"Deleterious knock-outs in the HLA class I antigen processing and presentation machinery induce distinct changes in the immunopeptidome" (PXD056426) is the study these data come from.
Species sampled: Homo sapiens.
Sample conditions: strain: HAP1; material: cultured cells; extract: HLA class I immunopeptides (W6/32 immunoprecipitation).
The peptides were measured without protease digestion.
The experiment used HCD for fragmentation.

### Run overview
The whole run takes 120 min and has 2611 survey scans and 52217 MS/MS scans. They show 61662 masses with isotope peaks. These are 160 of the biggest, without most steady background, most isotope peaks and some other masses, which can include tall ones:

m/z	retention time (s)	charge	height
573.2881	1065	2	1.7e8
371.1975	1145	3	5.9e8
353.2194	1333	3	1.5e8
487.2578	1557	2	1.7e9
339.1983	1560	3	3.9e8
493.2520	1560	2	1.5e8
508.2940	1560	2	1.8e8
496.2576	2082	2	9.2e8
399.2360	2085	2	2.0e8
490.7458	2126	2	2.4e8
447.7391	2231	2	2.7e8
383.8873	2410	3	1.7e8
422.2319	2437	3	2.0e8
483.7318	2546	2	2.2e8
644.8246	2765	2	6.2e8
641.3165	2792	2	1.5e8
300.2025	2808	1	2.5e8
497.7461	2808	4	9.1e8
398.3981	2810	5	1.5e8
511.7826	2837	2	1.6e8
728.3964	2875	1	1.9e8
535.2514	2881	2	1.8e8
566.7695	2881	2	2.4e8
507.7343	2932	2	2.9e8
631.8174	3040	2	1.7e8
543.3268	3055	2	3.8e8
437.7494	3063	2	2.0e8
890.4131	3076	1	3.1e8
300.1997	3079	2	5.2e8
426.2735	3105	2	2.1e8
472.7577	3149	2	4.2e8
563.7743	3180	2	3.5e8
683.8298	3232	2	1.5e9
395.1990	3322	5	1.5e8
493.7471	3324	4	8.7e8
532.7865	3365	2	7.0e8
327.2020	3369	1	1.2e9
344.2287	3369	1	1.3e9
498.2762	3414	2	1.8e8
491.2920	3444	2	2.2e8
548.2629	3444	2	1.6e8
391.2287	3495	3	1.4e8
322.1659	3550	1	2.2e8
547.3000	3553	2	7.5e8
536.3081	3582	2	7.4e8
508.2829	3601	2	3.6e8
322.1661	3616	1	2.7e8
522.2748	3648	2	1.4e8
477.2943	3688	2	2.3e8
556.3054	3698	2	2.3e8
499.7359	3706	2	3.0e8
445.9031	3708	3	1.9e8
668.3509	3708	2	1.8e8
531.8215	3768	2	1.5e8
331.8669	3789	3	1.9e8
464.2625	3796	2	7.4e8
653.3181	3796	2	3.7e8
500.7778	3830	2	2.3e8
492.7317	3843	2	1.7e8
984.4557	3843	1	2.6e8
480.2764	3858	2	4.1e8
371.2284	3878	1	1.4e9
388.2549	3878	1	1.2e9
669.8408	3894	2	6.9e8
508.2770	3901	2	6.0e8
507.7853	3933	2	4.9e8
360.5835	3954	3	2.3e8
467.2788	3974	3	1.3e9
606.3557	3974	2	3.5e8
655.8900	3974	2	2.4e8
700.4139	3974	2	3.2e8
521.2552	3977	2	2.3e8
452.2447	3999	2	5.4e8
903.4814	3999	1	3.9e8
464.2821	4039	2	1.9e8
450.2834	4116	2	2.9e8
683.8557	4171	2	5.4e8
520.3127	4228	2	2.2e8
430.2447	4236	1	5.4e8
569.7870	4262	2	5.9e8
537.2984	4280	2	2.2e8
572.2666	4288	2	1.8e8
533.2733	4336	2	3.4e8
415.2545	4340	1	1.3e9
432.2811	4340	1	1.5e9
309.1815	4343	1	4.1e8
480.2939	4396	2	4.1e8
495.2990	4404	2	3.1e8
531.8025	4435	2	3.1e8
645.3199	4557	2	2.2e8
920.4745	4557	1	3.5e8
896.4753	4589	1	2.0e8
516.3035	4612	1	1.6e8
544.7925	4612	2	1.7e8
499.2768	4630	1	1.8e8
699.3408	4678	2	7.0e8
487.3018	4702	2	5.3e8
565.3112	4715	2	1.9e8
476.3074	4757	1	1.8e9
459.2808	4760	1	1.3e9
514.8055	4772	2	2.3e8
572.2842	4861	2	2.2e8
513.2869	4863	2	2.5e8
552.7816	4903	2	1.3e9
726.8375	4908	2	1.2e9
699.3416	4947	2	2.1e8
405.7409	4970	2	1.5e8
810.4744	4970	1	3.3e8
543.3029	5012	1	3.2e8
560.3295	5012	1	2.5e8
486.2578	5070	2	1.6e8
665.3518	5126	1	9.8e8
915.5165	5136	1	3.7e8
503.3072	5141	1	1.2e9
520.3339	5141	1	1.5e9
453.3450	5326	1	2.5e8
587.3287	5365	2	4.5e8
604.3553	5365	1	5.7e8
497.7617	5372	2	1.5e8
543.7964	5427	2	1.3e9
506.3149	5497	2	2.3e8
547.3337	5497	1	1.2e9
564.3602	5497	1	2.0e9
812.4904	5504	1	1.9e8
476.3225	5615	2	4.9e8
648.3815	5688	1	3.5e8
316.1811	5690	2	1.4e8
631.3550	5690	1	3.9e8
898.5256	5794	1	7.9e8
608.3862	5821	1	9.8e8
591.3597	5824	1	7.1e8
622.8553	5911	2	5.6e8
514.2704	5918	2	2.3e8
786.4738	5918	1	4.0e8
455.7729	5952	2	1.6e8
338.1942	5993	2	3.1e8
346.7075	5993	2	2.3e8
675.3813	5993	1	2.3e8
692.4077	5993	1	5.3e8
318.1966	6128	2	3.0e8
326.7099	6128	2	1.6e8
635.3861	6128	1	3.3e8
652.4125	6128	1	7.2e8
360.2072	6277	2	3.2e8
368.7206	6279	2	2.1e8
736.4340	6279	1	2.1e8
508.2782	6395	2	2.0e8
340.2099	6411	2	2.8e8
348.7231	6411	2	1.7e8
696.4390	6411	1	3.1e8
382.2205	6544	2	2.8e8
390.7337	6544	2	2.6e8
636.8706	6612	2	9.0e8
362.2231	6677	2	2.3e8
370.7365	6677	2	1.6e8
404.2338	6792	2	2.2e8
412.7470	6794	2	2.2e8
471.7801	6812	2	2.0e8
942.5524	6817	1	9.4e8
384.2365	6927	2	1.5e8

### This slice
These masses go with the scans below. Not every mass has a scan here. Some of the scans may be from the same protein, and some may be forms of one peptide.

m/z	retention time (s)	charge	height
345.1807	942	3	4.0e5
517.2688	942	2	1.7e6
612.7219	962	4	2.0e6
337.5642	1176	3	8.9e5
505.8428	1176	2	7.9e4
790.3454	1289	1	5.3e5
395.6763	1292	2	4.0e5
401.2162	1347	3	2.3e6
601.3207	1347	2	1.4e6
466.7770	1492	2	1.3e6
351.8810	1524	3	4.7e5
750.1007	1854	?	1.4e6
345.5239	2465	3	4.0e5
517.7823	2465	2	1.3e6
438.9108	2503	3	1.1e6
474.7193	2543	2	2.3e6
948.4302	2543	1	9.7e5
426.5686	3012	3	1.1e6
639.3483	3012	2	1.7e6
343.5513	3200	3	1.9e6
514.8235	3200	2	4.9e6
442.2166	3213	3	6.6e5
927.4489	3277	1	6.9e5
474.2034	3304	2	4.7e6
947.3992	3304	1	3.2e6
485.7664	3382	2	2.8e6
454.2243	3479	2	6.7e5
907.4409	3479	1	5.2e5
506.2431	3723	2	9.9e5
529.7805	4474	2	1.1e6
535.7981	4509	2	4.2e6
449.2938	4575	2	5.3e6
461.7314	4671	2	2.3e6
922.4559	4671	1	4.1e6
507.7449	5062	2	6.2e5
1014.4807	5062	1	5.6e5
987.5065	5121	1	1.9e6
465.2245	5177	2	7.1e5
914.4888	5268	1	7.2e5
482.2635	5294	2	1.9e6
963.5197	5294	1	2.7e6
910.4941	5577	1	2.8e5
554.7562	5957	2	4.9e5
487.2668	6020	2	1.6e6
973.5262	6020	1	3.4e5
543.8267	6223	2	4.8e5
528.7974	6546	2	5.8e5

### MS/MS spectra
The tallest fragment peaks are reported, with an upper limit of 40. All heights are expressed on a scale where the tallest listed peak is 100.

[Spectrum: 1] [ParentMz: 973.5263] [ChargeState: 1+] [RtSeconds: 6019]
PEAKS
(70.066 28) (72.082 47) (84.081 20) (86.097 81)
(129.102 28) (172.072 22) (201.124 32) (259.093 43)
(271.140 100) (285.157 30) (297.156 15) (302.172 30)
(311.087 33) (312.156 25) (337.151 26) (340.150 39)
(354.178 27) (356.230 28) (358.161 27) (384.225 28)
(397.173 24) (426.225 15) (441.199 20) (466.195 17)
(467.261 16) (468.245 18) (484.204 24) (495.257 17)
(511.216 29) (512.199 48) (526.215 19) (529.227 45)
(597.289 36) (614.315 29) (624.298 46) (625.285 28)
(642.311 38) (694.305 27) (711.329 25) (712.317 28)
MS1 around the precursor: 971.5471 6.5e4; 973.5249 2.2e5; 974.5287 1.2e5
Candidate: EEVGNISIL, probability 0.98
Fragment assignments: 72.08: imm. V, 86.10: imm. L/I, 172.07: GN internal, 201.12: IS internal, 259.09: b2, 271.14: VGN internal, 285.16: GNI internal, 358.16: b3, 384.23: VGNI internal, 397.17: b4-18, 511.22: b5-18, 512.20: b5-17, 529.23: b5, 614.32: a6, 624.30: b6-18, 625.29: b6-17, 642.31: b6, 711.33: b7-18, 712.32: b7-17

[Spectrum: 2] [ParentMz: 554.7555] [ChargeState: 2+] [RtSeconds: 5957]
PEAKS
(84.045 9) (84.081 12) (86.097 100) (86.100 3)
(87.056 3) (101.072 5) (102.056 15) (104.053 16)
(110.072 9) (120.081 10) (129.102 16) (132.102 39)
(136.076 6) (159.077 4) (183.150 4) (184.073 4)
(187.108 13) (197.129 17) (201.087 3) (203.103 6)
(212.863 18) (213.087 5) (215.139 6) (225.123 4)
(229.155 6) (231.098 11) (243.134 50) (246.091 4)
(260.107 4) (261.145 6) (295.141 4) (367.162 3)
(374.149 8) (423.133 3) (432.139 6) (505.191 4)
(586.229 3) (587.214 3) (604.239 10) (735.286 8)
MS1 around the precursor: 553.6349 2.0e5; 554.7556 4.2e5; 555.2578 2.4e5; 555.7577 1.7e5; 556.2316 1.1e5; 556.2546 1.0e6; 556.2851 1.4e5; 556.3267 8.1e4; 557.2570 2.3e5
Candidate: TEMQNMIEL, probability 0.99
Fragment assignments: 84.05: imm. E-18, 86.10: imm. L/I, 87.06: imm. N, 101.07: imm. Q, 102.06: imm. E, 104.05: imm. M, 132.10: y1, 203.10: a2, 213.09: b2-18, 231.10: b2, 243.13: y2-18, 246.09: NM internal, 260.11: MQ internal, 261.15: y2, 374.15: MQN internal, 505.19: MQNM internal, 586.23: b5-18, 587.21: b5-17, 604.24: b5, 735.29: b6

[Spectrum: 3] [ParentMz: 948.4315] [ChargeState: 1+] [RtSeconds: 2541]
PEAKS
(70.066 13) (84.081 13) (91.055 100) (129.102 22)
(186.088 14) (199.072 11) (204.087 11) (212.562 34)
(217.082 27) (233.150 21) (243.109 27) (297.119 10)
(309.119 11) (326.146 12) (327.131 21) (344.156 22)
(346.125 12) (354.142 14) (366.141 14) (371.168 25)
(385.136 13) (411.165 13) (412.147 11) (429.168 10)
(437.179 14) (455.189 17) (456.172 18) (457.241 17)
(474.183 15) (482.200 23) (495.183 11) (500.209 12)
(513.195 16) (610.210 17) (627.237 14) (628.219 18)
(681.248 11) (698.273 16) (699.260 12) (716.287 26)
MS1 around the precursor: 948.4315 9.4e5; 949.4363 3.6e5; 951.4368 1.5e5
Candidate: SEEGAGNATL, probability 0.90
Fragment assignments: 186.09: GAG internal, 217.08: b2, 233.15: y2, 243.11: AGN internal, 344.16: GNAT internal, 346.13: b3, 456.17: b5-18, 457.24: y5-18, 474.18: b5, 513.20: b6-18, 627.24: b7-18, 628.22: b7-17, 698.27: b8-18, 699.26: b8-17, 716.29: b8

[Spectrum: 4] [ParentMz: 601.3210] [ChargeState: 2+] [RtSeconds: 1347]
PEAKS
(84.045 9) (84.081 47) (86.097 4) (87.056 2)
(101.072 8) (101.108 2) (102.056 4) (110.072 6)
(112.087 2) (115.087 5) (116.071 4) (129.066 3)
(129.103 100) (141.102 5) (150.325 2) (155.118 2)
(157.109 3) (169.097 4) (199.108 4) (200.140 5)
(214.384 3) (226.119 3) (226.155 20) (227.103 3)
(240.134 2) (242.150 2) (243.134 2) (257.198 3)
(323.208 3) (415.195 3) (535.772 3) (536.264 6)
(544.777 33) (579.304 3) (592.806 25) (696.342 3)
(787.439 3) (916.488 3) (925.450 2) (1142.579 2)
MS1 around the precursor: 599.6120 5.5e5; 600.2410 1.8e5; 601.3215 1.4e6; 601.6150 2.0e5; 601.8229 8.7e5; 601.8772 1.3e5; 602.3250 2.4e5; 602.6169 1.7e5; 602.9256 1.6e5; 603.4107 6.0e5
Candidate: REEAARTQQL, probability 0.90
Fragment assignments: 84.05: imm. E-18, 86.10: imm. L/I, 101.07: imm. Q, 102.06: imm. E, 112.09: imm. R-17, 242.15: y2-18, 243.13: y2-17, 415.20: b3, 535.77: b9^2, 592.81: parent-17^2, 696.34: b6-17, 787.44: y7, 916.49: y8, 925.45: b8-17

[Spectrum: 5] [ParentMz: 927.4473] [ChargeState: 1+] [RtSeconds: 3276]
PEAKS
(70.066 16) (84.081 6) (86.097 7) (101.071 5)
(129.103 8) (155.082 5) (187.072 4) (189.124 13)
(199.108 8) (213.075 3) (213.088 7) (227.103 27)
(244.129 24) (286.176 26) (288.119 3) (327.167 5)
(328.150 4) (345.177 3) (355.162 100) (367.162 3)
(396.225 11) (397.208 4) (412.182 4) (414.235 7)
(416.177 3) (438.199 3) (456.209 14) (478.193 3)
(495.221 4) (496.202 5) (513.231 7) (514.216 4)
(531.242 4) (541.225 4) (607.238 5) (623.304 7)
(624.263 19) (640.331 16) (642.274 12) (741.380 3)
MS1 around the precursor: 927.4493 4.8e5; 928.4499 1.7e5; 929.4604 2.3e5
Candidate: GETPEQPGL, probability 0.99
Fragment assignments: 70.07: imm. P, 86.10: imm. L/I, 101.07: imm. Q, 187.07: b2, 189.12: y2, 286.18: y3, 288.12: b3, 328.15: ETP internal, 355.16: PEQ internal, 367.16: b4-18, 396.23: y4-18, 397.21: y4-17, 412.18: EQPG internal, 414.24: y4, 456.21: TPEQ internal, 496.20: b5-18, 514.22: b5, 623.30: y6-17, 624.26: b6-18, 640.33: y6, 642.27: b6, 741.38: y7

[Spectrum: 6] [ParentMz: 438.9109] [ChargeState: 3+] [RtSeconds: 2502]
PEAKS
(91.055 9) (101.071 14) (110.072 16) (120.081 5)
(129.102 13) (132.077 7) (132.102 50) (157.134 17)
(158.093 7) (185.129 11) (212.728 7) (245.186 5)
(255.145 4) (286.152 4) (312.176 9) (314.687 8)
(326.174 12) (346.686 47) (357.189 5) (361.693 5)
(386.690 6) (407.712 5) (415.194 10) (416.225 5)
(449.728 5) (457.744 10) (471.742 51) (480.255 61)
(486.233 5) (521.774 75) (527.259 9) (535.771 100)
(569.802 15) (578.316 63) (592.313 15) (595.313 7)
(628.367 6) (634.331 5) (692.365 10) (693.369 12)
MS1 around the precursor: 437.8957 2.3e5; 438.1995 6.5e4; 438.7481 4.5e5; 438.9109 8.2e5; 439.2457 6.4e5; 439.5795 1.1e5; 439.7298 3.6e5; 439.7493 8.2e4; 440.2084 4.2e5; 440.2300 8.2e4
Candidate: REEAARTQQLL, probability 0.99
Fragment assignments: 101.07: imm. Q, 132.10: y1, 245.19: y2, 286.15: b2, 357.19: b6^2, 407.71: b7^2, 415.19: b3, 471.74: b8^2, 486.23: b4, 527.26: b9-17^2, 535.77: b9^2, 592.31: b10^2

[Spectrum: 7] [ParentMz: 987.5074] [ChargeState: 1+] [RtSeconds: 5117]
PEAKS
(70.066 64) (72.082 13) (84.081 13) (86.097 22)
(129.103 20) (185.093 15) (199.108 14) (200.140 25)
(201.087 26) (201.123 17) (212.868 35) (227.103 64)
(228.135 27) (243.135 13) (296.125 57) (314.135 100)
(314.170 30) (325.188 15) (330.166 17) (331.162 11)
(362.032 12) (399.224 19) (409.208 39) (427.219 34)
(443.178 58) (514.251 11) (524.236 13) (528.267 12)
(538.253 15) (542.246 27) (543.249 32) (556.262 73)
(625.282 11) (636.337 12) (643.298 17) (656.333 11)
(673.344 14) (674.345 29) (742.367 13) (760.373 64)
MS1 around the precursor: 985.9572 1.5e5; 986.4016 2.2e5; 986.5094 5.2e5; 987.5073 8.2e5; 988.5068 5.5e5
Candidate: AELAEEVNL, probability 0.90
Fragment assignments: 72.08: imm. V, 86.10: imm. L/I, 201.09: b2, 228.14: y2-18, 314.17: b3, 514.25: b5, 625.28: b6-18, 643.30: b6, 656.33: y6-18, 674.35: y6, 742.37: b7

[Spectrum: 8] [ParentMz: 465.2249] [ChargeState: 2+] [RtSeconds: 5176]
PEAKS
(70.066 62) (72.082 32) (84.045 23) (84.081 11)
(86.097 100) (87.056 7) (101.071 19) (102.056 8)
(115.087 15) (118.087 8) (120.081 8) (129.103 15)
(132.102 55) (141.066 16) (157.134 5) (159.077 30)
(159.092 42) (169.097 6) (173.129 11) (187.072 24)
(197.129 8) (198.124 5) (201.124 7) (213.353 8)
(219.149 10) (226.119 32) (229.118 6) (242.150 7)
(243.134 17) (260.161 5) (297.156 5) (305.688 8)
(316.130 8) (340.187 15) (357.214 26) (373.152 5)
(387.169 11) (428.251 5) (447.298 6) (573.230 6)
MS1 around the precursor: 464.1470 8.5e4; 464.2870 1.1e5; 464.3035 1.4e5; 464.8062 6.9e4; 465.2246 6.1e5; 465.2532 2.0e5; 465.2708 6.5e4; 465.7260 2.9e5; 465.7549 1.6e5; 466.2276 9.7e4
Candidate: GEWEAPQI, probability 0.95
Fragment assignments: 70.07: imm. P, 84.05: imm. E-18, 86.10: imm. L/I, 101.07: imm. Q, 102.06: imm. E, 132.10: y1, 159.08: a2, 159.09: imm. W, 169.10: AP internal, 187.07: b2, 198.12: PQ-28 internal, 226.12: PQ internal, 242.15: y2-18, 243.13: y2-17, 260.16: y2, 297.16: APQ internal, 316.13: EW internal, 340.19: y3-17, 357.21: y3, 373.15: b3, 387.17: WEA internal, 428.25: y4, 573.23: b5

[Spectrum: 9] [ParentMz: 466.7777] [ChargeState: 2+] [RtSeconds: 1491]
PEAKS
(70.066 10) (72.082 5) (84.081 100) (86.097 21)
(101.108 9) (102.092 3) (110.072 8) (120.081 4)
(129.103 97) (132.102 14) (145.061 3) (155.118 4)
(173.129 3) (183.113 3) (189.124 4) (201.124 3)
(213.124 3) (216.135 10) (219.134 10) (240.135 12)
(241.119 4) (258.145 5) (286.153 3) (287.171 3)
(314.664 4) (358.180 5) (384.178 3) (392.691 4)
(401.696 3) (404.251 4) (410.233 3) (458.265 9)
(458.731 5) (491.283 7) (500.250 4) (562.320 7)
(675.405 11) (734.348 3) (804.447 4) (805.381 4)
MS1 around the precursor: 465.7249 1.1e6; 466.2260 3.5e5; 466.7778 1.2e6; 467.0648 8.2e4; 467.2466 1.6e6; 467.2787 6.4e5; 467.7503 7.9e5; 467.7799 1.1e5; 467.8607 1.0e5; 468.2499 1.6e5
Candidate: KELASKSGL, probability 0.98
Fragment assignments: 84.08: imm. K-17, 86.10: imm. L/I, 101.11: a1, 132.10: y1, 189.12: y2, 213.12: b4-17^2, 240.14: b2-18, 241.12: b2-17, 258.15: b2, 287.17: ASK internal, 404.25: y4, 458.27: parent-17^2, 491.28: y5, 562.32: y6, 675.41: y7, 804.45: y8

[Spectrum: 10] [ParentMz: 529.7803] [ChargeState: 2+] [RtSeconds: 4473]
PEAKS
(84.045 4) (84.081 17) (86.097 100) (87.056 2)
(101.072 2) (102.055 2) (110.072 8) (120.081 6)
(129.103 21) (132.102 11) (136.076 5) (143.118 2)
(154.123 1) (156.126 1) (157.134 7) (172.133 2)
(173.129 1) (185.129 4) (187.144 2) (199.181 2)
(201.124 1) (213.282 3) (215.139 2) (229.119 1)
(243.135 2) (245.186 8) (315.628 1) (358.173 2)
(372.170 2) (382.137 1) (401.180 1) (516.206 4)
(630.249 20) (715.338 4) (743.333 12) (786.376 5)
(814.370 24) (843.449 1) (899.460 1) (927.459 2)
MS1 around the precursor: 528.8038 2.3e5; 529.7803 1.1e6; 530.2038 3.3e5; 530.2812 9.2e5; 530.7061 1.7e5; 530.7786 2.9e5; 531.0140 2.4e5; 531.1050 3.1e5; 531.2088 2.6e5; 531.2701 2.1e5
Candidate: REDDNIAII, probability 0.99
Fragment assignments: 84.05: imm. E-18, 86.10: imm. L/I, 87.06: imm. N, 102.06: imm. E, 132.10: y1, 157.13: IA-28 internal, 185.13: IA internal, 245.19: y2, 315.63: b5^2, 372.17: b6^2, 401.18: b3, 516.21: b4, 630.25: b5, 715.34: a6, 743.33: b6, 786.38: a7, 814.37: b7, 899.46: a8, 927.46: b8

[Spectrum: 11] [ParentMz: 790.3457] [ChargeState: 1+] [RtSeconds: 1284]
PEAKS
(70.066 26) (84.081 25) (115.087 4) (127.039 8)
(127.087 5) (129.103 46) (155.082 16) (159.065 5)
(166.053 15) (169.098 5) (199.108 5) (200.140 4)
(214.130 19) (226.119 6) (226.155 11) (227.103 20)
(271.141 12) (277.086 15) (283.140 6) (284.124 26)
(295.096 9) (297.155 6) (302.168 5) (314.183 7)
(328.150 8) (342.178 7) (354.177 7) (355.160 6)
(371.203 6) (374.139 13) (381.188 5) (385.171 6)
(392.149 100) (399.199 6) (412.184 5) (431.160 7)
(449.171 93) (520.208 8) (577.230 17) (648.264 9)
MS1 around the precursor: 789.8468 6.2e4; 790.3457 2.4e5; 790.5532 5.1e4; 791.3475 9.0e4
Candidate: AAAGAGPEM(ox), probability 0.99
Fragment assignments: 70.07: imm. P, 115.09: a2, 127.09: GP-28 internal, 155.08: GP internal, 166.05: y1, 199.11: PE-28 internal, 226.12: AGP internal, 227.10: PE internal, 271.14: b4, 277.09: y2-18, 283.14: GAGP internal, 284.12: GPE internal, 295.10: y2, 314.18: a5, 328.15: y3-64, 342.18: b5, 355.16: AGPE internal, 371.20: a6, 374.14: y3-18, 381.19: b6-18, 385.17: y4-64, 392.15: y3, 399.20: b6, 431.16: y4-18, 449.17: y4, 520.21: y5, 577.23: y6, 648.26: y7

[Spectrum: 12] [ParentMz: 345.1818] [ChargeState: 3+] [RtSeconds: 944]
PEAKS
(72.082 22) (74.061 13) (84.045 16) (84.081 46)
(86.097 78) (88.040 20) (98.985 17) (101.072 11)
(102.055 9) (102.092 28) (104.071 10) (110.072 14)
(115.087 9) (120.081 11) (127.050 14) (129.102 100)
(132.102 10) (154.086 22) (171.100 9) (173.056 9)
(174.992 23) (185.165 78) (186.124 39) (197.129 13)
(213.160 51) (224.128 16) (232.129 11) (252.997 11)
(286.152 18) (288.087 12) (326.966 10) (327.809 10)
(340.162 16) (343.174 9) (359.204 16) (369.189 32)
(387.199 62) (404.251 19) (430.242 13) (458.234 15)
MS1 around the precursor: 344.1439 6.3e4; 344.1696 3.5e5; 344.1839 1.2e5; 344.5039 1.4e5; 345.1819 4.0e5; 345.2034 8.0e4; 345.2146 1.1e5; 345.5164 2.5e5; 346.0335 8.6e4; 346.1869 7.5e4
Candidate: RETAGDGKSI, probability 0.99
Fragment assignments: 74.06: imm. T, 84.05: imm. E-18, 84.08: imm. K-17, 86.10: imm. L/I, 88.04: imm. D, 102.06: imm. E, 132.10: y1, 286.15: b2, 359.20: a3, 369.19: b3-18, 387.20: b3, 404.25: y4, 430.24: a4, 458.23: b4

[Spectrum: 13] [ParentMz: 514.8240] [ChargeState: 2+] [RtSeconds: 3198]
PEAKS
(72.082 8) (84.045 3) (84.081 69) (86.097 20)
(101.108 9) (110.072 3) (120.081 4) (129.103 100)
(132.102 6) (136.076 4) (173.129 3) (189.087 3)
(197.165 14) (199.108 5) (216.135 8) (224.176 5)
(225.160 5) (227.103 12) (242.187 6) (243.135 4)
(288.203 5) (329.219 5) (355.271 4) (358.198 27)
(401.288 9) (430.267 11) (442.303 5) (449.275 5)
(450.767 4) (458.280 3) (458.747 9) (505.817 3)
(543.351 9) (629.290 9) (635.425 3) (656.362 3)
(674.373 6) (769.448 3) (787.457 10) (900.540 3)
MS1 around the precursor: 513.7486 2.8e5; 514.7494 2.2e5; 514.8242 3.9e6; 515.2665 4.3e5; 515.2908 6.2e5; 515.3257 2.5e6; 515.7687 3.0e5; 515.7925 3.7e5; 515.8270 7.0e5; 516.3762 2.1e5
Candidate: KLLSKTPEL, probability 0.85 / KLIKTSPEL, probability 0.15
More than one peptide fits the precursor and some of the fragments.
Fragment assignments, assuming the first: 84.05: imm. E-18, 84.08: imm. K-17, 86.10: imm. L/I, 101.11: a1, 132.10: y1, 224.18: b2-18, 225.16: b2-17, 242.19: b2, 243.14: y2-18, 329.22: LSK internal, 355.27: b3, 358.20: y3, 430.27: LSKT internal, 442.30: b4, 449.28: b8^2, 505.82: parent-18^2, 656.36: y6-18, 674.37: y6, 769.45: y7-18, 787.46: y7, 900.54: y8

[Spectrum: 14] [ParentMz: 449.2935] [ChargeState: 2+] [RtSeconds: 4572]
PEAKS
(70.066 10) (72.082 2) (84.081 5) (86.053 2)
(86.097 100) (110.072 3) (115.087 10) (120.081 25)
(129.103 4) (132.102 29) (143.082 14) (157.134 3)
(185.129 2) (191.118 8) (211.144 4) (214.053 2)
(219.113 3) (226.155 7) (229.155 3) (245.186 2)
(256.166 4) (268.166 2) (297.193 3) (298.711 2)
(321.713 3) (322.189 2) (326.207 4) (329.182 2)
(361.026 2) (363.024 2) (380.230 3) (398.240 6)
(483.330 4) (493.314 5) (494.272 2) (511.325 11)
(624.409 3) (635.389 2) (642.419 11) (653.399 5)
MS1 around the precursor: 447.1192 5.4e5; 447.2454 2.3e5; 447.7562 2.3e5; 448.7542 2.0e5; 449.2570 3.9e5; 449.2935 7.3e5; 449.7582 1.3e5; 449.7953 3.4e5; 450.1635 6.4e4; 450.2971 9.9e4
Candidate: AALPKATIL, probability 0.80 / AALLLGNLL, probability 0.05
More than one peptide fits the precursor and some of the fragments.
Fragment assignments, assuming the first: 70.07: imm. P, 84.08: imm. K-17, 86.10: imm. L/I, 115.09: a2, 132.10: y1, 143.08: b2, 157.13: AL-28 internal, 185.13: AL internal, 211.14: LP internal, 226.16: PK internal, 245.19: y2, 256.17: b3, 268.17: b6-17^2, 297.19: PKA internal, 321.71: y6^2, 398.24: PKAT internal, 511.33: PKATI internal, 624.41: y6-18, 635.39: b7-18, 642.42: y6, 653.40: b7

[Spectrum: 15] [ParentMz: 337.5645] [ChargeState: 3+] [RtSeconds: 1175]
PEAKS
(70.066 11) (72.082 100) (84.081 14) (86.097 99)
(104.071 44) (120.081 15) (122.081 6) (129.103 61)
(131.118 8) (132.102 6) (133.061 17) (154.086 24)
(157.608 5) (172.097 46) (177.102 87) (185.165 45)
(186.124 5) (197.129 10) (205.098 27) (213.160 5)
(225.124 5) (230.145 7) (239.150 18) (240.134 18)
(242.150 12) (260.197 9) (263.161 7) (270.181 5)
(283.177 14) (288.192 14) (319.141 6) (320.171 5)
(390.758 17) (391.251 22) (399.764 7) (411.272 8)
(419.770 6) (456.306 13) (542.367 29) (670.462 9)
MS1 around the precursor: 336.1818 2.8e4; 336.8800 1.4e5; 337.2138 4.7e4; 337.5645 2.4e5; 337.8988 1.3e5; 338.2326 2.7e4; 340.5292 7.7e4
Candidate: VIQKPGKKL, probability 0.99
Fragment assignments: 70.07: imm. P, 72.08: imm. V, 84.08: imm. K-17, 86.10: imm. L/I, 132.10: y1, 185.17: a2, 186.12: GK internal, 213.16: b2, 242.15: IQ internal, 260.20: y2, 283.18: KPG internal, 391.25: y7-17^2, 399.76: y7^2, 411.27: KPGK internal, 456.31: y8^2, 542.37: y5, 670.46: y6

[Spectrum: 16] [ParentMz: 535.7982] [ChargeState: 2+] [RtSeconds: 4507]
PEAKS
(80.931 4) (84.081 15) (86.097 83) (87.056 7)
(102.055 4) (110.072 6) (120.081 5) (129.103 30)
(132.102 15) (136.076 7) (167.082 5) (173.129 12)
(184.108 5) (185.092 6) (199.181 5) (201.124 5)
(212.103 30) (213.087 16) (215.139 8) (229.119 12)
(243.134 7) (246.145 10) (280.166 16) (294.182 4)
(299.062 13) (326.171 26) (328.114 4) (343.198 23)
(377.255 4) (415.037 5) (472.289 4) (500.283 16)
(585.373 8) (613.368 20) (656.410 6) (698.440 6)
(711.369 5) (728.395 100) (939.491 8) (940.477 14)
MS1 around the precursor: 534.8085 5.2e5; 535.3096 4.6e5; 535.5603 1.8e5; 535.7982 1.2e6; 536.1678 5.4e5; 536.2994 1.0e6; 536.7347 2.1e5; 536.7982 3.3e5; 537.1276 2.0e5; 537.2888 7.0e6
Candidate: RETILDPNL, probability 0.99
Fragment assignments: 86.10: imm. L/I, 87.06: imm. N, 102.06: imm. E, 132.10: y1, 184.11: PN-28 internal, 185.09: DP-28 internal, 212.10: PN internal, 213.09: DP internal, 215.14: TI internal, 229.12: y2-17, 246.15: y2, 326.17: y3-17, 343.20: y3, 472.29: a4, 500.28: b4, 585.37: a5, 613.37: b5, 711.37: b6-17, 728.40: b6, 939.49: b8

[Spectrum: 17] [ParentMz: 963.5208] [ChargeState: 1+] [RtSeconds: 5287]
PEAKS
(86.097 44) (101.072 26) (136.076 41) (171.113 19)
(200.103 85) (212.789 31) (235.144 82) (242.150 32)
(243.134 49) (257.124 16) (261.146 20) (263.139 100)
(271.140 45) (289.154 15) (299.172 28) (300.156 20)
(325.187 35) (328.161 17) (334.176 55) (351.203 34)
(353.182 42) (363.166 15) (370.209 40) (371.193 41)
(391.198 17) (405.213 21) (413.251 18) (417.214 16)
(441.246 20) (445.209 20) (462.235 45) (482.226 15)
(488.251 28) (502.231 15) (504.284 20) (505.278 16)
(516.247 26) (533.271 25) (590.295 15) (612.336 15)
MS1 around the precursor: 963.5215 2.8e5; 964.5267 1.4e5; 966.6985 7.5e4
Candidate: YVAQAGLEL, probability 0.99
Fragment assignments: 86.10: imm. L/I, 101.07: imm. Q, 136.08: imm. Y, 235.14: a2, 242.15: AGL internal, 243.13: y2-18, 257.12: QAG internal, 261.15: y2, 263.14: b2, 271.14: AQA internal, 299.17: VAQ internal, 300.16: GLE internal, 328.16: AQAG internal, 334.18: b3, 370.21: VAQA internal, 371.19: AGLE internal, 445.21: b4-17, 462.24: b4, 505.28: a5, 516.25: b5-17, 533.27: b5, 590.30: b6, 612.34: y6-18

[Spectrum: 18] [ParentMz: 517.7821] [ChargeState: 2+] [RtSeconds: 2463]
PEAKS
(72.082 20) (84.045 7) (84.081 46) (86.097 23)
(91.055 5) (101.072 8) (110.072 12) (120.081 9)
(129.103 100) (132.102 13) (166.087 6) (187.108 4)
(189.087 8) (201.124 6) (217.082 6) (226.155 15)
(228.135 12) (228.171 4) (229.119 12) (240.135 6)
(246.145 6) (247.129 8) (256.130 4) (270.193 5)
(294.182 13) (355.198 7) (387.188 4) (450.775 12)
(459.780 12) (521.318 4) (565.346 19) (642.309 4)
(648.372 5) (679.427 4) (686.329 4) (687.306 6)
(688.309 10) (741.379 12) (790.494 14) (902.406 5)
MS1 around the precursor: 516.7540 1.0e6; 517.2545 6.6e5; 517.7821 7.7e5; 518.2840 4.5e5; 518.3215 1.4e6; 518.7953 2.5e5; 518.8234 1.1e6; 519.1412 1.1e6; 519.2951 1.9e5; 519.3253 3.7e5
Candidate: KEEPSAVKF, probability 0.99
Fragment assignments: 72.08: imm. V, 84.05: imm. E-18, 84.08: imm. K-17, 120.08: imm. F, 166.09: y1, 240.14: b2-18, 294.18: y2, 387.19: b3, 642.31: b6, 648.37: y6, 741.38: b7

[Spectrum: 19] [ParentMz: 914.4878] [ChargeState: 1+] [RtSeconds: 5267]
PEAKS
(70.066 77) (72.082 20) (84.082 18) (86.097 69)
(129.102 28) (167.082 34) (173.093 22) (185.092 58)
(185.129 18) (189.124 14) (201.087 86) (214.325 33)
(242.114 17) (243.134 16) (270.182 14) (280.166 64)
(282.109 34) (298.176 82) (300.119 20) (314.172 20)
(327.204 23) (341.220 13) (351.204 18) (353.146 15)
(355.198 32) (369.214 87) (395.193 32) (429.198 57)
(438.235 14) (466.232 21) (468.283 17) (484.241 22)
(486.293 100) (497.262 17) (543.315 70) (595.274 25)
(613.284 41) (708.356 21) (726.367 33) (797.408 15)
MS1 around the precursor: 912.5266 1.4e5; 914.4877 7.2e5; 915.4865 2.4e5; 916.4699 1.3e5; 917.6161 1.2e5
Candidate: AELDPSIAV, probability 0.99
Fragment assignments: 70.07: imm. P, 72.08: imm. V, 86.10: imm. L/I, 167.08: PS-18 internal, 173.09: a2, 185.09: PS internal, 185.13: IA internal, 189.12: y2, 201.09: b2, 243.13: EL internal, 280.17: PSI-18 internal, 282.11: DPS-18 internal, 298.18: PSI internal, 300.12: DPS internal, 314.17: b3, 369.21: PSIA internal, 429.20: b4, 468.28: y5-18, 486.29: y5, 595.27: b6-18, 613.28: b6, 708.36: b7-18, 726.37: b7, 797.41: b8

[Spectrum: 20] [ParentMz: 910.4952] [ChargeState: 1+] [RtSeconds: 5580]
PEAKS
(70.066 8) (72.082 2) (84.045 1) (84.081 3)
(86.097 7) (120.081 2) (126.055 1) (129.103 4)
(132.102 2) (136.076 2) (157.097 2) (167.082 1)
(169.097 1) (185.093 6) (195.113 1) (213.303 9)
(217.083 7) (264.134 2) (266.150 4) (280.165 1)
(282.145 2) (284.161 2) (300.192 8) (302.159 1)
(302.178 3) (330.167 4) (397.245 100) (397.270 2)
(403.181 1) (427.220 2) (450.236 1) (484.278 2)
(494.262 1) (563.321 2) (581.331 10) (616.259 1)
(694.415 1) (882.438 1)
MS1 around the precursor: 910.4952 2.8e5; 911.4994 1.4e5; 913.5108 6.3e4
Candidate: SELPSPPAL, probability 0.99
Fragment assignments: 70.07: imm. P, 84.05: imm. E-18, 86.10: imm. L/I, 132.10: y1, 157.10: PS-28 internal, 167.08: PS-18 internal, 169.10: PA internal, 185.09: PS internal, 195.11: PP internal, 217.08: b2, 264.13: PSP-18 internal, 266.15: PPA internal, 282.15: PSP internal, 300.19: y3, 330.17: b3, 397.25: y4, 427.22: b4, 450.24: PSPPA internal, 484.28: y5, 563.32: y6-18, 581.33: y6, 694.42: y7

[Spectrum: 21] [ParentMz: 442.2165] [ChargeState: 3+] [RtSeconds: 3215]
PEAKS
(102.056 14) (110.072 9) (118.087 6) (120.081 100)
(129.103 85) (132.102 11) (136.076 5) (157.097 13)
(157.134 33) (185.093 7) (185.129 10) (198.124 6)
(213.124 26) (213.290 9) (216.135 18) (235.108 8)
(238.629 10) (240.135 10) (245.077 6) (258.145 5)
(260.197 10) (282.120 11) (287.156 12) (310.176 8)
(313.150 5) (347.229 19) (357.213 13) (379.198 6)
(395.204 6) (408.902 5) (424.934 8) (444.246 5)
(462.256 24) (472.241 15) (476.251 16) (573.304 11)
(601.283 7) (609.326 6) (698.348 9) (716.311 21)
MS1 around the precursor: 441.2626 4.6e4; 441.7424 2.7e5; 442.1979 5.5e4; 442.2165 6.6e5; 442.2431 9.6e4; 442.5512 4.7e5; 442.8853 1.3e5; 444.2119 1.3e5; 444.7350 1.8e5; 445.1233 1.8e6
Candidate: KEVDEDFDSKL, probability 0.99
Fragment assignments: 102.06: imm. E, 120.08: imm. F, 132.10: y1, 198.12: SK-18 internal, 216.14: SK internal, 240.14: b2-18, 245.08: DE internal, 258.15: b2, 260.20: y2, 347.23: y3, 357.21: b3, 444.25: y4-18, 462.26: y4, 472.24: b4, 601.28: b5, 609.33: y5, 716.31: b6

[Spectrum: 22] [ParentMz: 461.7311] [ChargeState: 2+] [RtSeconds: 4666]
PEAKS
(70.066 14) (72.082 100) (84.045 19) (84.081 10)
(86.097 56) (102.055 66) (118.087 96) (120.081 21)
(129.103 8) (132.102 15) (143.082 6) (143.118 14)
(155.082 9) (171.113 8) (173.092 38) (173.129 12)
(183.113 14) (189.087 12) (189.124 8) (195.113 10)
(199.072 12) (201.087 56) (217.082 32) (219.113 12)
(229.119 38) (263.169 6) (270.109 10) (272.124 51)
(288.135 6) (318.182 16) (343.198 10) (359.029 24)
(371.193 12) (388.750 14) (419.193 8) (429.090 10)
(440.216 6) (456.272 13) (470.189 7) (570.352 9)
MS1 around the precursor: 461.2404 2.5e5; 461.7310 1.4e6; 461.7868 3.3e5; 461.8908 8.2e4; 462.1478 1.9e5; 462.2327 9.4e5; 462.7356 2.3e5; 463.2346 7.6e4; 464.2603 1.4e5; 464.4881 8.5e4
Candidate: AEAVFASEV, probability 0.95
Fragment assignments: 72.08: imm. V, 84.05: imm. E-18, 102.06: imm. E, 118.09: y1, 120.08: imm. F, 143.12: AV-28 internal, 171.11: AV internal, 173.09: a2, 189.09: SE-28 internal, 199.07: SE-18 internal, 201.09: b2, 217.08: SE internal, 219.11: FA internal, 229.12: y2-18, 272.12: b3, 318.18: AVF internal, 343.20: a4, 371.19: b4

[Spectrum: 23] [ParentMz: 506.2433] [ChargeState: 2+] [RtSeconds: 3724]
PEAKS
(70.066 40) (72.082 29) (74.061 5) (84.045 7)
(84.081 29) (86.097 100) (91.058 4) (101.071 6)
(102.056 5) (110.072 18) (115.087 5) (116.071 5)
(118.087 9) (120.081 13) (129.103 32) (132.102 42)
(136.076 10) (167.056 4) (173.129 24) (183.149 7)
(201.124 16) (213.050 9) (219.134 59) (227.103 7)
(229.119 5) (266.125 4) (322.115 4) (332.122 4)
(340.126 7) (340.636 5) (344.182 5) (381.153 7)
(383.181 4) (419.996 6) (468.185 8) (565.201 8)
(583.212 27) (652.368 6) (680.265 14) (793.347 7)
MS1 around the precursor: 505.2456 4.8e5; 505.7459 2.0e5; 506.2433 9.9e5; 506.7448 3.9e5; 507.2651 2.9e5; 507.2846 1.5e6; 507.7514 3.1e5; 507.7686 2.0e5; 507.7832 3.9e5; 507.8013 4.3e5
Candidate: SDHQDPISL, probability 0.95
Fragment assignments: 70.07: imm. P, 84.05: imm. Q-17, 86.10: imm. L/I, 101.07: imm. Q, 110.07: imm. H, 132.10: y1, 201.12: y2-18, 219.13: y2, 266.13: HQ internal, 322.12: b3-18, 332.12: b6-17^2, 340.13: b3, 340.64: b6^2, 381.15: DHQ internal, 468.19: b4, 565.20: b5-18, 583.21: b5, 680.27: b6, 793.35: b7

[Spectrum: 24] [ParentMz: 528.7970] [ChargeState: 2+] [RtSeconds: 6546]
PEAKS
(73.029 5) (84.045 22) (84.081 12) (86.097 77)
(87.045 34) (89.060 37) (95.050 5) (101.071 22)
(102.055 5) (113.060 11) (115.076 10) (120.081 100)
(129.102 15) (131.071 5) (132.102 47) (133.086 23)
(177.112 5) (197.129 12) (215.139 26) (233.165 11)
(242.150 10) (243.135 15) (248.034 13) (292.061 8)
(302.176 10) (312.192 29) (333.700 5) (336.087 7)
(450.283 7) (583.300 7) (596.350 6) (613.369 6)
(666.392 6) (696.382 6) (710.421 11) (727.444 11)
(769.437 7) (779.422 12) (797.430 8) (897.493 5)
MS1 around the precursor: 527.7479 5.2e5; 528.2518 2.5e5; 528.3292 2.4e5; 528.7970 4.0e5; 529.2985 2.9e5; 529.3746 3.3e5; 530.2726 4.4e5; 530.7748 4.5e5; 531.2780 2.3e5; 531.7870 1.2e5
Candidate: TLPRQNSQL, probability 0.90
Fragment assignments: 84.05: imm. Q-17, 86.10: imm. L/I, 101.07: imm. Q, 132.10: y1, 197.13: b2-18, 215.14: b2, 242.15: y2-18, 243.14: y2-17, 312.19: b3, 450.28: b4-18, 583.30: PRQNS internal, 596.35: b5, 769.44: a7, 779.42: b7-18, 797.43: b7

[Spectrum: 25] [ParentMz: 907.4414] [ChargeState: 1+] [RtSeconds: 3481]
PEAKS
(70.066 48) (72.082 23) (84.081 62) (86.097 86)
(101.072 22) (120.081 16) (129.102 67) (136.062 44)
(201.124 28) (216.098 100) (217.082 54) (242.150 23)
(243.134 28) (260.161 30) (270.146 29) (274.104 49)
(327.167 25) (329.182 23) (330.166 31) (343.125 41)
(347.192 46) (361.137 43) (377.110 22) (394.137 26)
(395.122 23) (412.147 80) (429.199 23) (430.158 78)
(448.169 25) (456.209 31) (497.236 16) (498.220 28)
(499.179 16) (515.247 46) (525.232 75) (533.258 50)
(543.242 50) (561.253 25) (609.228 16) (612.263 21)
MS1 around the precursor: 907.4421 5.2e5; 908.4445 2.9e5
Candidate: SEGSSISQL, probability 0.99
Fragment assignments: 86.10: imm. L/I, 101.07: imm. Q, 217.08: b2, 242.15: y2-18, 260.16: y2, 274.10: b3, 329.18: y3-18, 343.13: b4-18, 347.19: y3, 361.14: b4, 430.16: b5-18, 448.17: b5, 533.26: a6, 543.24: b6-18, 561.25: b6

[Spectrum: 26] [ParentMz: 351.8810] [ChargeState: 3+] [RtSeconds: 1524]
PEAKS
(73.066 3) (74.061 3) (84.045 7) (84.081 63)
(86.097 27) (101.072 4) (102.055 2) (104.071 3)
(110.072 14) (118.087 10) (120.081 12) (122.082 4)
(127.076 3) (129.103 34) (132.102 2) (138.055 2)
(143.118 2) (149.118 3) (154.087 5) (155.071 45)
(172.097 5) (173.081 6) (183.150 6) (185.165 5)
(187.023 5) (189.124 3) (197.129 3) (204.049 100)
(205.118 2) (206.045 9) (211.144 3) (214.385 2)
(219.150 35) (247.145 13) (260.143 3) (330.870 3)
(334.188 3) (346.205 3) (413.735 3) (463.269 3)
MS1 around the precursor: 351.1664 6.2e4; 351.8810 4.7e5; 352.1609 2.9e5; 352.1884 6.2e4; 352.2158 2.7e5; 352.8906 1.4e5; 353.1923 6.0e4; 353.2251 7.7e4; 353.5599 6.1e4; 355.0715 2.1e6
Candidate: KVLQHMKAV, probability 0.90
Fragment assignments: 84.05: imm. Q-17, 84.08: imm. K-17, 86.10: imm. L/I, 101.07: imm. Q, 110.07: imm. H, 118.09: y1, 189.12: y2, 211.14: b2-17, 346.21: parent-17^3, 413.74: y7^2, 463.27: y8^2

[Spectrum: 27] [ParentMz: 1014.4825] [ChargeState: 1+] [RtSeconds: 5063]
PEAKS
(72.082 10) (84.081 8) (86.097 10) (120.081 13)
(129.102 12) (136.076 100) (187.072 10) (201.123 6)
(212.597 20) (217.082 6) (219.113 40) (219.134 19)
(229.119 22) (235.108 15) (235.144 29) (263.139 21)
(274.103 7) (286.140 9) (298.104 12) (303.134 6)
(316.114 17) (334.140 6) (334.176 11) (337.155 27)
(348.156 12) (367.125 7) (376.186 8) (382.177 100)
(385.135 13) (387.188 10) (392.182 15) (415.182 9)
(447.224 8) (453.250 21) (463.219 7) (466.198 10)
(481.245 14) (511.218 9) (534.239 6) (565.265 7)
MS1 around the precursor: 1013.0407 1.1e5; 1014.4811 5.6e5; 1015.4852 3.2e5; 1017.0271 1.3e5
Candidate: FAYVEGESL, probability 0.99
Fragment assignments: 72.08: imm. V, 86.10: imm. L/I, 120.08: imm. F, 136.08: imm. Y, 187.07: EG internal, 201.12: y2-18, 217.08: ES internal, 219.11: b2, 219.13: y2, 229.12: VE internal, 235.11: AY internal, 235.14: YV-28 internal, 263.14: YV internal, 274.10: GES internal, 286.14: VEG internal, 298.10: EGE-18 internal, 316.11: EGE internal, 334.18: AYV internal, 382.18: b3, 387.19: y4-18, 392.18: YVE internal, 415.18: VEGE internal, 453.25: a4, 463.22: AYVE internal, 481.25: b4, 534.24: y5

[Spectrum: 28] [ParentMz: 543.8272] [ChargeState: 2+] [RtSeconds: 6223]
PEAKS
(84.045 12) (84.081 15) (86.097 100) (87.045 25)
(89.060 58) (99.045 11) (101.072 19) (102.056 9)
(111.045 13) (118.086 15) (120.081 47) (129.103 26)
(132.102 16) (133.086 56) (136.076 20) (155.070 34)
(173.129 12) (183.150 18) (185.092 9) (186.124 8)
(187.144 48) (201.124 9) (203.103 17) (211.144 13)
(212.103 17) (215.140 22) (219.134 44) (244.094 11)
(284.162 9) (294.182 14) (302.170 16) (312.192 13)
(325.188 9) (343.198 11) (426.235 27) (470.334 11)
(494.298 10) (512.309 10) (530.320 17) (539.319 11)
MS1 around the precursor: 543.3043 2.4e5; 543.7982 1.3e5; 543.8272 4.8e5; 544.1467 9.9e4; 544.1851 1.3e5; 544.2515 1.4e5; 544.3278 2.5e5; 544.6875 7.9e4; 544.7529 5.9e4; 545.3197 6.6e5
Candidate: TLQTIPLTTV, probability 0.99
Fragment assignments: 84.05: imm. Q-17, 86.10: imm. L/I, 101.07: imm. Q, 118.09: y1, 187.14: a2, 201.12: y2-18, 215.14: b2, 219.13: y2, 294.18: TIP-18 internal, 302.17: y3-18, 312.19: TIP internal, 325.19: b3-18, 343.20: b3, 426.24: b4-18, 512.31: y5-18, 530.32: y5, 539.32: b5-18

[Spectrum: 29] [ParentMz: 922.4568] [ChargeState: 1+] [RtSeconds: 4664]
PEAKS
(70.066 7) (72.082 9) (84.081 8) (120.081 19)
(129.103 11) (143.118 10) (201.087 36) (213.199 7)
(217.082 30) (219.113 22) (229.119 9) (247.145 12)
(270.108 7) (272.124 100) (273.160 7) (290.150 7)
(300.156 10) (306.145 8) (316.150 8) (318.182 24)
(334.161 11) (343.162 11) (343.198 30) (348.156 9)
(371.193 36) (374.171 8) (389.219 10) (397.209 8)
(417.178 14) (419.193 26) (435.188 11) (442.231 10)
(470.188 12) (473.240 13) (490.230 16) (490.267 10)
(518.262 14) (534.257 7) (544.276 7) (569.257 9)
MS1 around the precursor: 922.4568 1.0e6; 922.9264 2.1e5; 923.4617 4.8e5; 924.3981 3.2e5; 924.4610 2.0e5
Same neutral mass as scan 22, in a different charge state and at about the same time. Recurring here: scan 22's b2, b3 and b4.
Candidate: AEAVFASEV, probability 0.99
Fragment assignments: 72.08: imm. V, 120.08: imm. F, 201.09: b2, 229.12: y2-18, 272.12: b3, 300.16: EAV internal, 306.15: FAS internal, 316.15: y3-18, 318.18: AVF internal, 334.16: y3, 343.20: a4, 371.19: b4, 389.22: AVFA internal, 435.19: FASE internal, 490.27: a5, 518.26: b5, 534.26: y5-18

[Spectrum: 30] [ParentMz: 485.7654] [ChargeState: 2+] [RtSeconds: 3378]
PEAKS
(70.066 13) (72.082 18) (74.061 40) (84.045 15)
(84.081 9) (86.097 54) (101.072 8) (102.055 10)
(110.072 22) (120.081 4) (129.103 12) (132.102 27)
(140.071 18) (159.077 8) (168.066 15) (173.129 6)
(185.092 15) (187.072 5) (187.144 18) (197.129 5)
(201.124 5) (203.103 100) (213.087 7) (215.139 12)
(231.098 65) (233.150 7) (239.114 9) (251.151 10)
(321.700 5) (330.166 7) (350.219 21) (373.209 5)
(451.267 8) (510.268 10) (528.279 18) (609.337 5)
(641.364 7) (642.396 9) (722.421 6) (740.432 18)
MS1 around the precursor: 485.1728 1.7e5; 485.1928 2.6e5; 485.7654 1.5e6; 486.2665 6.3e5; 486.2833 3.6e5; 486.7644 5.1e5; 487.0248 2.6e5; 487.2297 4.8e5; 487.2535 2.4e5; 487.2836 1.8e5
Candidate: TEVIHTGTL, probability 0.99
Fragment assignments: 72.08: imm. V, 74.06: a1, 84.05: imm. E-18, 86.10: imm. L/I, 102.06: imm. E, 110.07: imm. H, 132.10: y1, 159.08: TG internal, 203.10: a2, 213.09: b2-18, 215.14: y2-18, 231.10: b2, 233.15: y2, 239.11: HT internal, 251.15: IH internal, 330.17: b3, 350.22: VIH internal, 373.21: y4-18, 451.27: VIHT internal, 510.27: y5-18, 528.28: y5, 641.36: y6, 722.42: y7-18, 740.43: y7

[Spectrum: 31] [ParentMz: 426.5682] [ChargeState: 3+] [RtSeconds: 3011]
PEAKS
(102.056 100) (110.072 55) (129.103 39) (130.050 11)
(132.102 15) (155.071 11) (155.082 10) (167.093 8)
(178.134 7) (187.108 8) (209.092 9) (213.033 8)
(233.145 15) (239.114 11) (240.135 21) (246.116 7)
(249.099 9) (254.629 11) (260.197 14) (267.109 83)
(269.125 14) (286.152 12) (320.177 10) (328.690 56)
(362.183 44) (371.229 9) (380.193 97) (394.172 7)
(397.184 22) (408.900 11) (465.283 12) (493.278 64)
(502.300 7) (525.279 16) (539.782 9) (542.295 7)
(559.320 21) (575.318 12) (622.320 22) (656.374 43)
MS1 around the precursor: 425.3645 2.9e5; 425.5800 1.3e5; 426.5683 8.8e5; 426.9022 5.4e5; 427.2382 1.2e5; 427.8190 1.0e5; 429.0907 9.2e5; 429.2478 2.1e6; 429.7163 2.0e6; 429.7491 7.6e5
Candidate: HEIIEPGNQKL, probability 0.99
Fragment assignments: 102.06: imm. E, 110.07: imm. H, 132.10: y1, 155.08: PG internal, 239.11: a2, 249.10: b2-18, 260.20: y2, 267.11: b2, 269.13: PGN internal, 320.18: y6-17^2, 328.69: y6^2, 362.18: b3-18, 371.23: y3-17, 380.19: b3, 397.18: PGNQ internal, 465.28: a4, 493.28: b4, 502.30: y4, 525.28: PGNQK internal, 542.30: y5-17, 559.32: y5, 622.32: b5, 656.37: y6

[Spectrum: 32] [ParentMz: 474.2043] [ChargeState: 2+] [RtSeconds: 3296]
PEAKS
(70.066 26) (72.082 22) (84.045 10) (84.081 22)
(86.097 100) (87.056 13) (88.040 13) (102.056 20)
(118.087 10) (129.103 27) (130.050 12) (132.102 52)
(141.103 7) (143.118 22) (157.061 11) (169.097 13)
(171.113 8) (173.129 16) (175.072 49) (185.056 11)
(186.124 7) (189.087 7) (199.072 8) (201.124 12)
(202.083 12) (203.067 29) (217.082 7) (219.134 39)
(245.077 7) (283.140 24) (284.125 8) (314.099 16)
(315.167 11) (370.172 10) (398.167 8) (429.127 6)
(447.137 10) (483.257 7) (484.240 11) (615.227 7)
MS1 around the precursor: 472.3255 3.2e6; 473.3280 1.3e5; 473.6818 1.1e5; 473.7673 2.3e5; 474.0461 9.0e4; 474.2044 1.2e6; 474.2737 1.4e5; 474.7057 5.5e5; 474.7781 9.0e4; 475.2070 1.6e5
Candidate: DSEDPANSL, probability 0.99
Fragment assignments: 70.07: imm. P, 84.05: imm. E-18, 86.10: imm. L/I, 87.06: imm. N, 88.04: a1, 102.06: imm. E, 132.10: y1, 141.10: PA-28 internal, 169.10: PA internal, 175.07: a2, 185.06: b2-18, 189.09: SE-28 internal, 199.07: SE-18 internal, 201.12: y2-18, 202.08: NS internal, 203.07: b2, 217.08: SE internal, 219.13: y2, 245.08: ED internal, 283.14: PAN internal, 284.13: DPA internal, 314.10: b3-18, 315.17: y3-18, 370.17: PANS internal, 398.17: DPAN internal, 429.13: b4-18, 447.14: b4, 483.26: y5-18, 484.24: y5-17, 615.23: b6

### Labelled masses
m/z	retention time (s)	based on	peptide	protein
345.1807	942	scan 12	RETAGDGKSI	MKI67
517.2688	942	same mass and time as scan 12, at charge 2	RETAGDGKSI	MKI67
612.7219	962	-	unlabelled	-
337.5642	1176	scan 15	VIQKPGKKL	HMBOX1
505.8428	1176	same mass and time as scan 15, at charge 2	VIQKPGKKL	HMBOX1
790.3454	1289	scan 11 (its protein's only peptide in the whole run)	AAAGAGPEM(ox)	MAPK1 (rests on one peptide)
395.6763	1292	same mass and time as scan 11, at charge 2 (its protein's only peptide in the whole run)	AAAGAGPEM(ox)	MAPK1 (rests on one peptide)
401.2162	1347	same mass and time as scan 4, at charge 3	REEAARTQQL	UQCC3
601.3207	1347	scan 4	REEAARTQQL	UQCC3
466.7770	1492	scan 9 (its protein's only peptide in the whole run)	KELASKSGL	AK6 (rests on one peptide)
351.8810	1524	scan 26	KVLQHMKAV	LRRC59
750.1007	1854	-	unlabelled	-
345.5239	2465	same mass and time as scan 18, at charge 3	KEEPSAVKF	MKI67
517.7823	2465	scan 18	KEEPSAVKF	MKI67
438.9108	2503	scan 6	REEAARTQQLL	UQCC3
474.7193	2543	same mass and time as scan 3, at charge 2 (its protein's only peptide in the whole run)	SEEGAGNATL	TMEM219 (rests on one peptide)
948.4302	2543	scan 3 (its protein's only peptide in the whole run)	SEEGAGNATL	TMEM219 (rests on one peptide)
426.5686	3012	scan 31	HEIIEPGNQKL	ALMS1
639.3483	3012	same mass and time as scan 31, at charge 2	HEIIEPGNQKL	ALMS1
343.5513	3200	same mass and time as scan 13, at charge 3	KLLSKTPEL	CANX
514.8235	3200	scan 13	KLLSKTPEL	CANX
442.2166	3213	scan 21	KEVDEDFDSKL	EFHD2
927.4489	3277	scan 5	GETPEQPGL	EFHD2
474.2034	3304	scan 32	DSEDPANSL	ITM2A
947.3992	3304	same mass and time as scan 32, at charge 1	DSEDPANSL	ITM2A
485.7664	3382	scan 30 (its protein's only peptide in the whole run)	TEVIHTGTL	ZNF600 (or a close relative) (rests on one peptide)
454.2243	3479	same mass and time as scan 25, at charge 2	SEGSSISQL	RRP1B
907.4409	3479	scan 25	SEGSSISQL	RRP1B
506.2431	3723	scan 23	SDHQDPISL	HMBOX1
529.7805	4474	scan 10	REDDNIAII	ITM2A
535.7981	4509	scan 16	RETILDPNL	NAV1
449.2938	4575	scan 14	AALPKATIL (uncertain)	LRRC59, if the peptide is right
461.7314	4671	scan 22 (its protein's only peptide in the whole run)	AEAVFASEV	FBLL1 (or a close relative) (rests on one peptide)
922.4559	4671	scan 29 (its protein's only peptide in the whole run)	AEAVFASEV	FBLL1 (or a close relative) (rests on one peptide)
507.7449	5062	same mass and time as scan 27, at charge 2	FAYVEGESL	NFS1
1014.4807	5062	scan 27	FAYVEGESL	NFS1
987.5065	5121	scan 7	AELAEEVNL	-
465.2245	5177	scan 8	GEWEAPQI	CANX (or a close relative)
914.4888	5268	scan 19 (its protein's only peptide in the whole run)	AELDPSIAV	ATG4B (rests on one peptide)
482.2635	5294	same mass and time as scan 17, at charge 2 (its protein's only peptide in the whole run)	YVAQAGLEL	GVQW3 (or a close relative) (rests on one peptide)
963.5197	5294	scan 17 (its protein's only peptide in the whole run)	YVAQAGLEL	GVQW3 (or a close relative) (rests on one peptide)
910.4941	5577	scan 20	SELPSPPAL	NAV1
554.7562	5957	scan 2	TEMQNMIEL	RBM12
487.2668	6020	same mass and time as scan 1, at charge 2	EEVGNISIL	RAD21
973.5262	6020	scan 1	EEVGNISIL	RAD21
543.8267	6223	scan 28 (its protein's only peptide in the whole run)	TLQTIPLTTV	ELF4 (rests on one peptide)
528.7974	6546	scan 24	TLPRQNSQL	ENAH

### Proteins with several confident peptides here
- Scans 4 and 6: 2 peptides of Ubiquinol-cytochrome-c reductase complex assembly factor 3 (UQCC3, Q6UW78). These scans cover residues 50-60 of its 93 residues.
- Scans 5 and 21: 2 peptides of EF-hand domain-containing protein D2 (EFHD2, Q96C19). These scans cover residues 22-30 and 138-148 of its 240 residues.
- Scans 8 and 13: 2 peptides of Calnexin (CANX, P27824). These scans cover residues 166-174 and 348-355 of its 592 residues. 1 of the peptides could also come from a close relative.
- Scans 10 and 32: 2 peptides of Integral membrane protein 2A (ITM2A, O43736). These scans cover residues 93-101 and 118-126 of its 263 residues.
- Scans 12 and 18: 2 peptides of Proliferation marker protein Ki-67 (MKI67, P46013). These scans cover residues 2030-2039 and 2734-2742 of its 3256 residues.
- Scans 15 and 23: 2 peptides of Homeobox-containing protein 1 (HMBOX1, Q6NT76). These scans cover residues 307-315 and 382-390 of its 420 residues.
- Scans 16 and 20: 2 peptides of Neuron navigator 1 (NAV1, Q8NEY1). These scans cover residues 977-985 and 1865-1873 of its 1877 residues.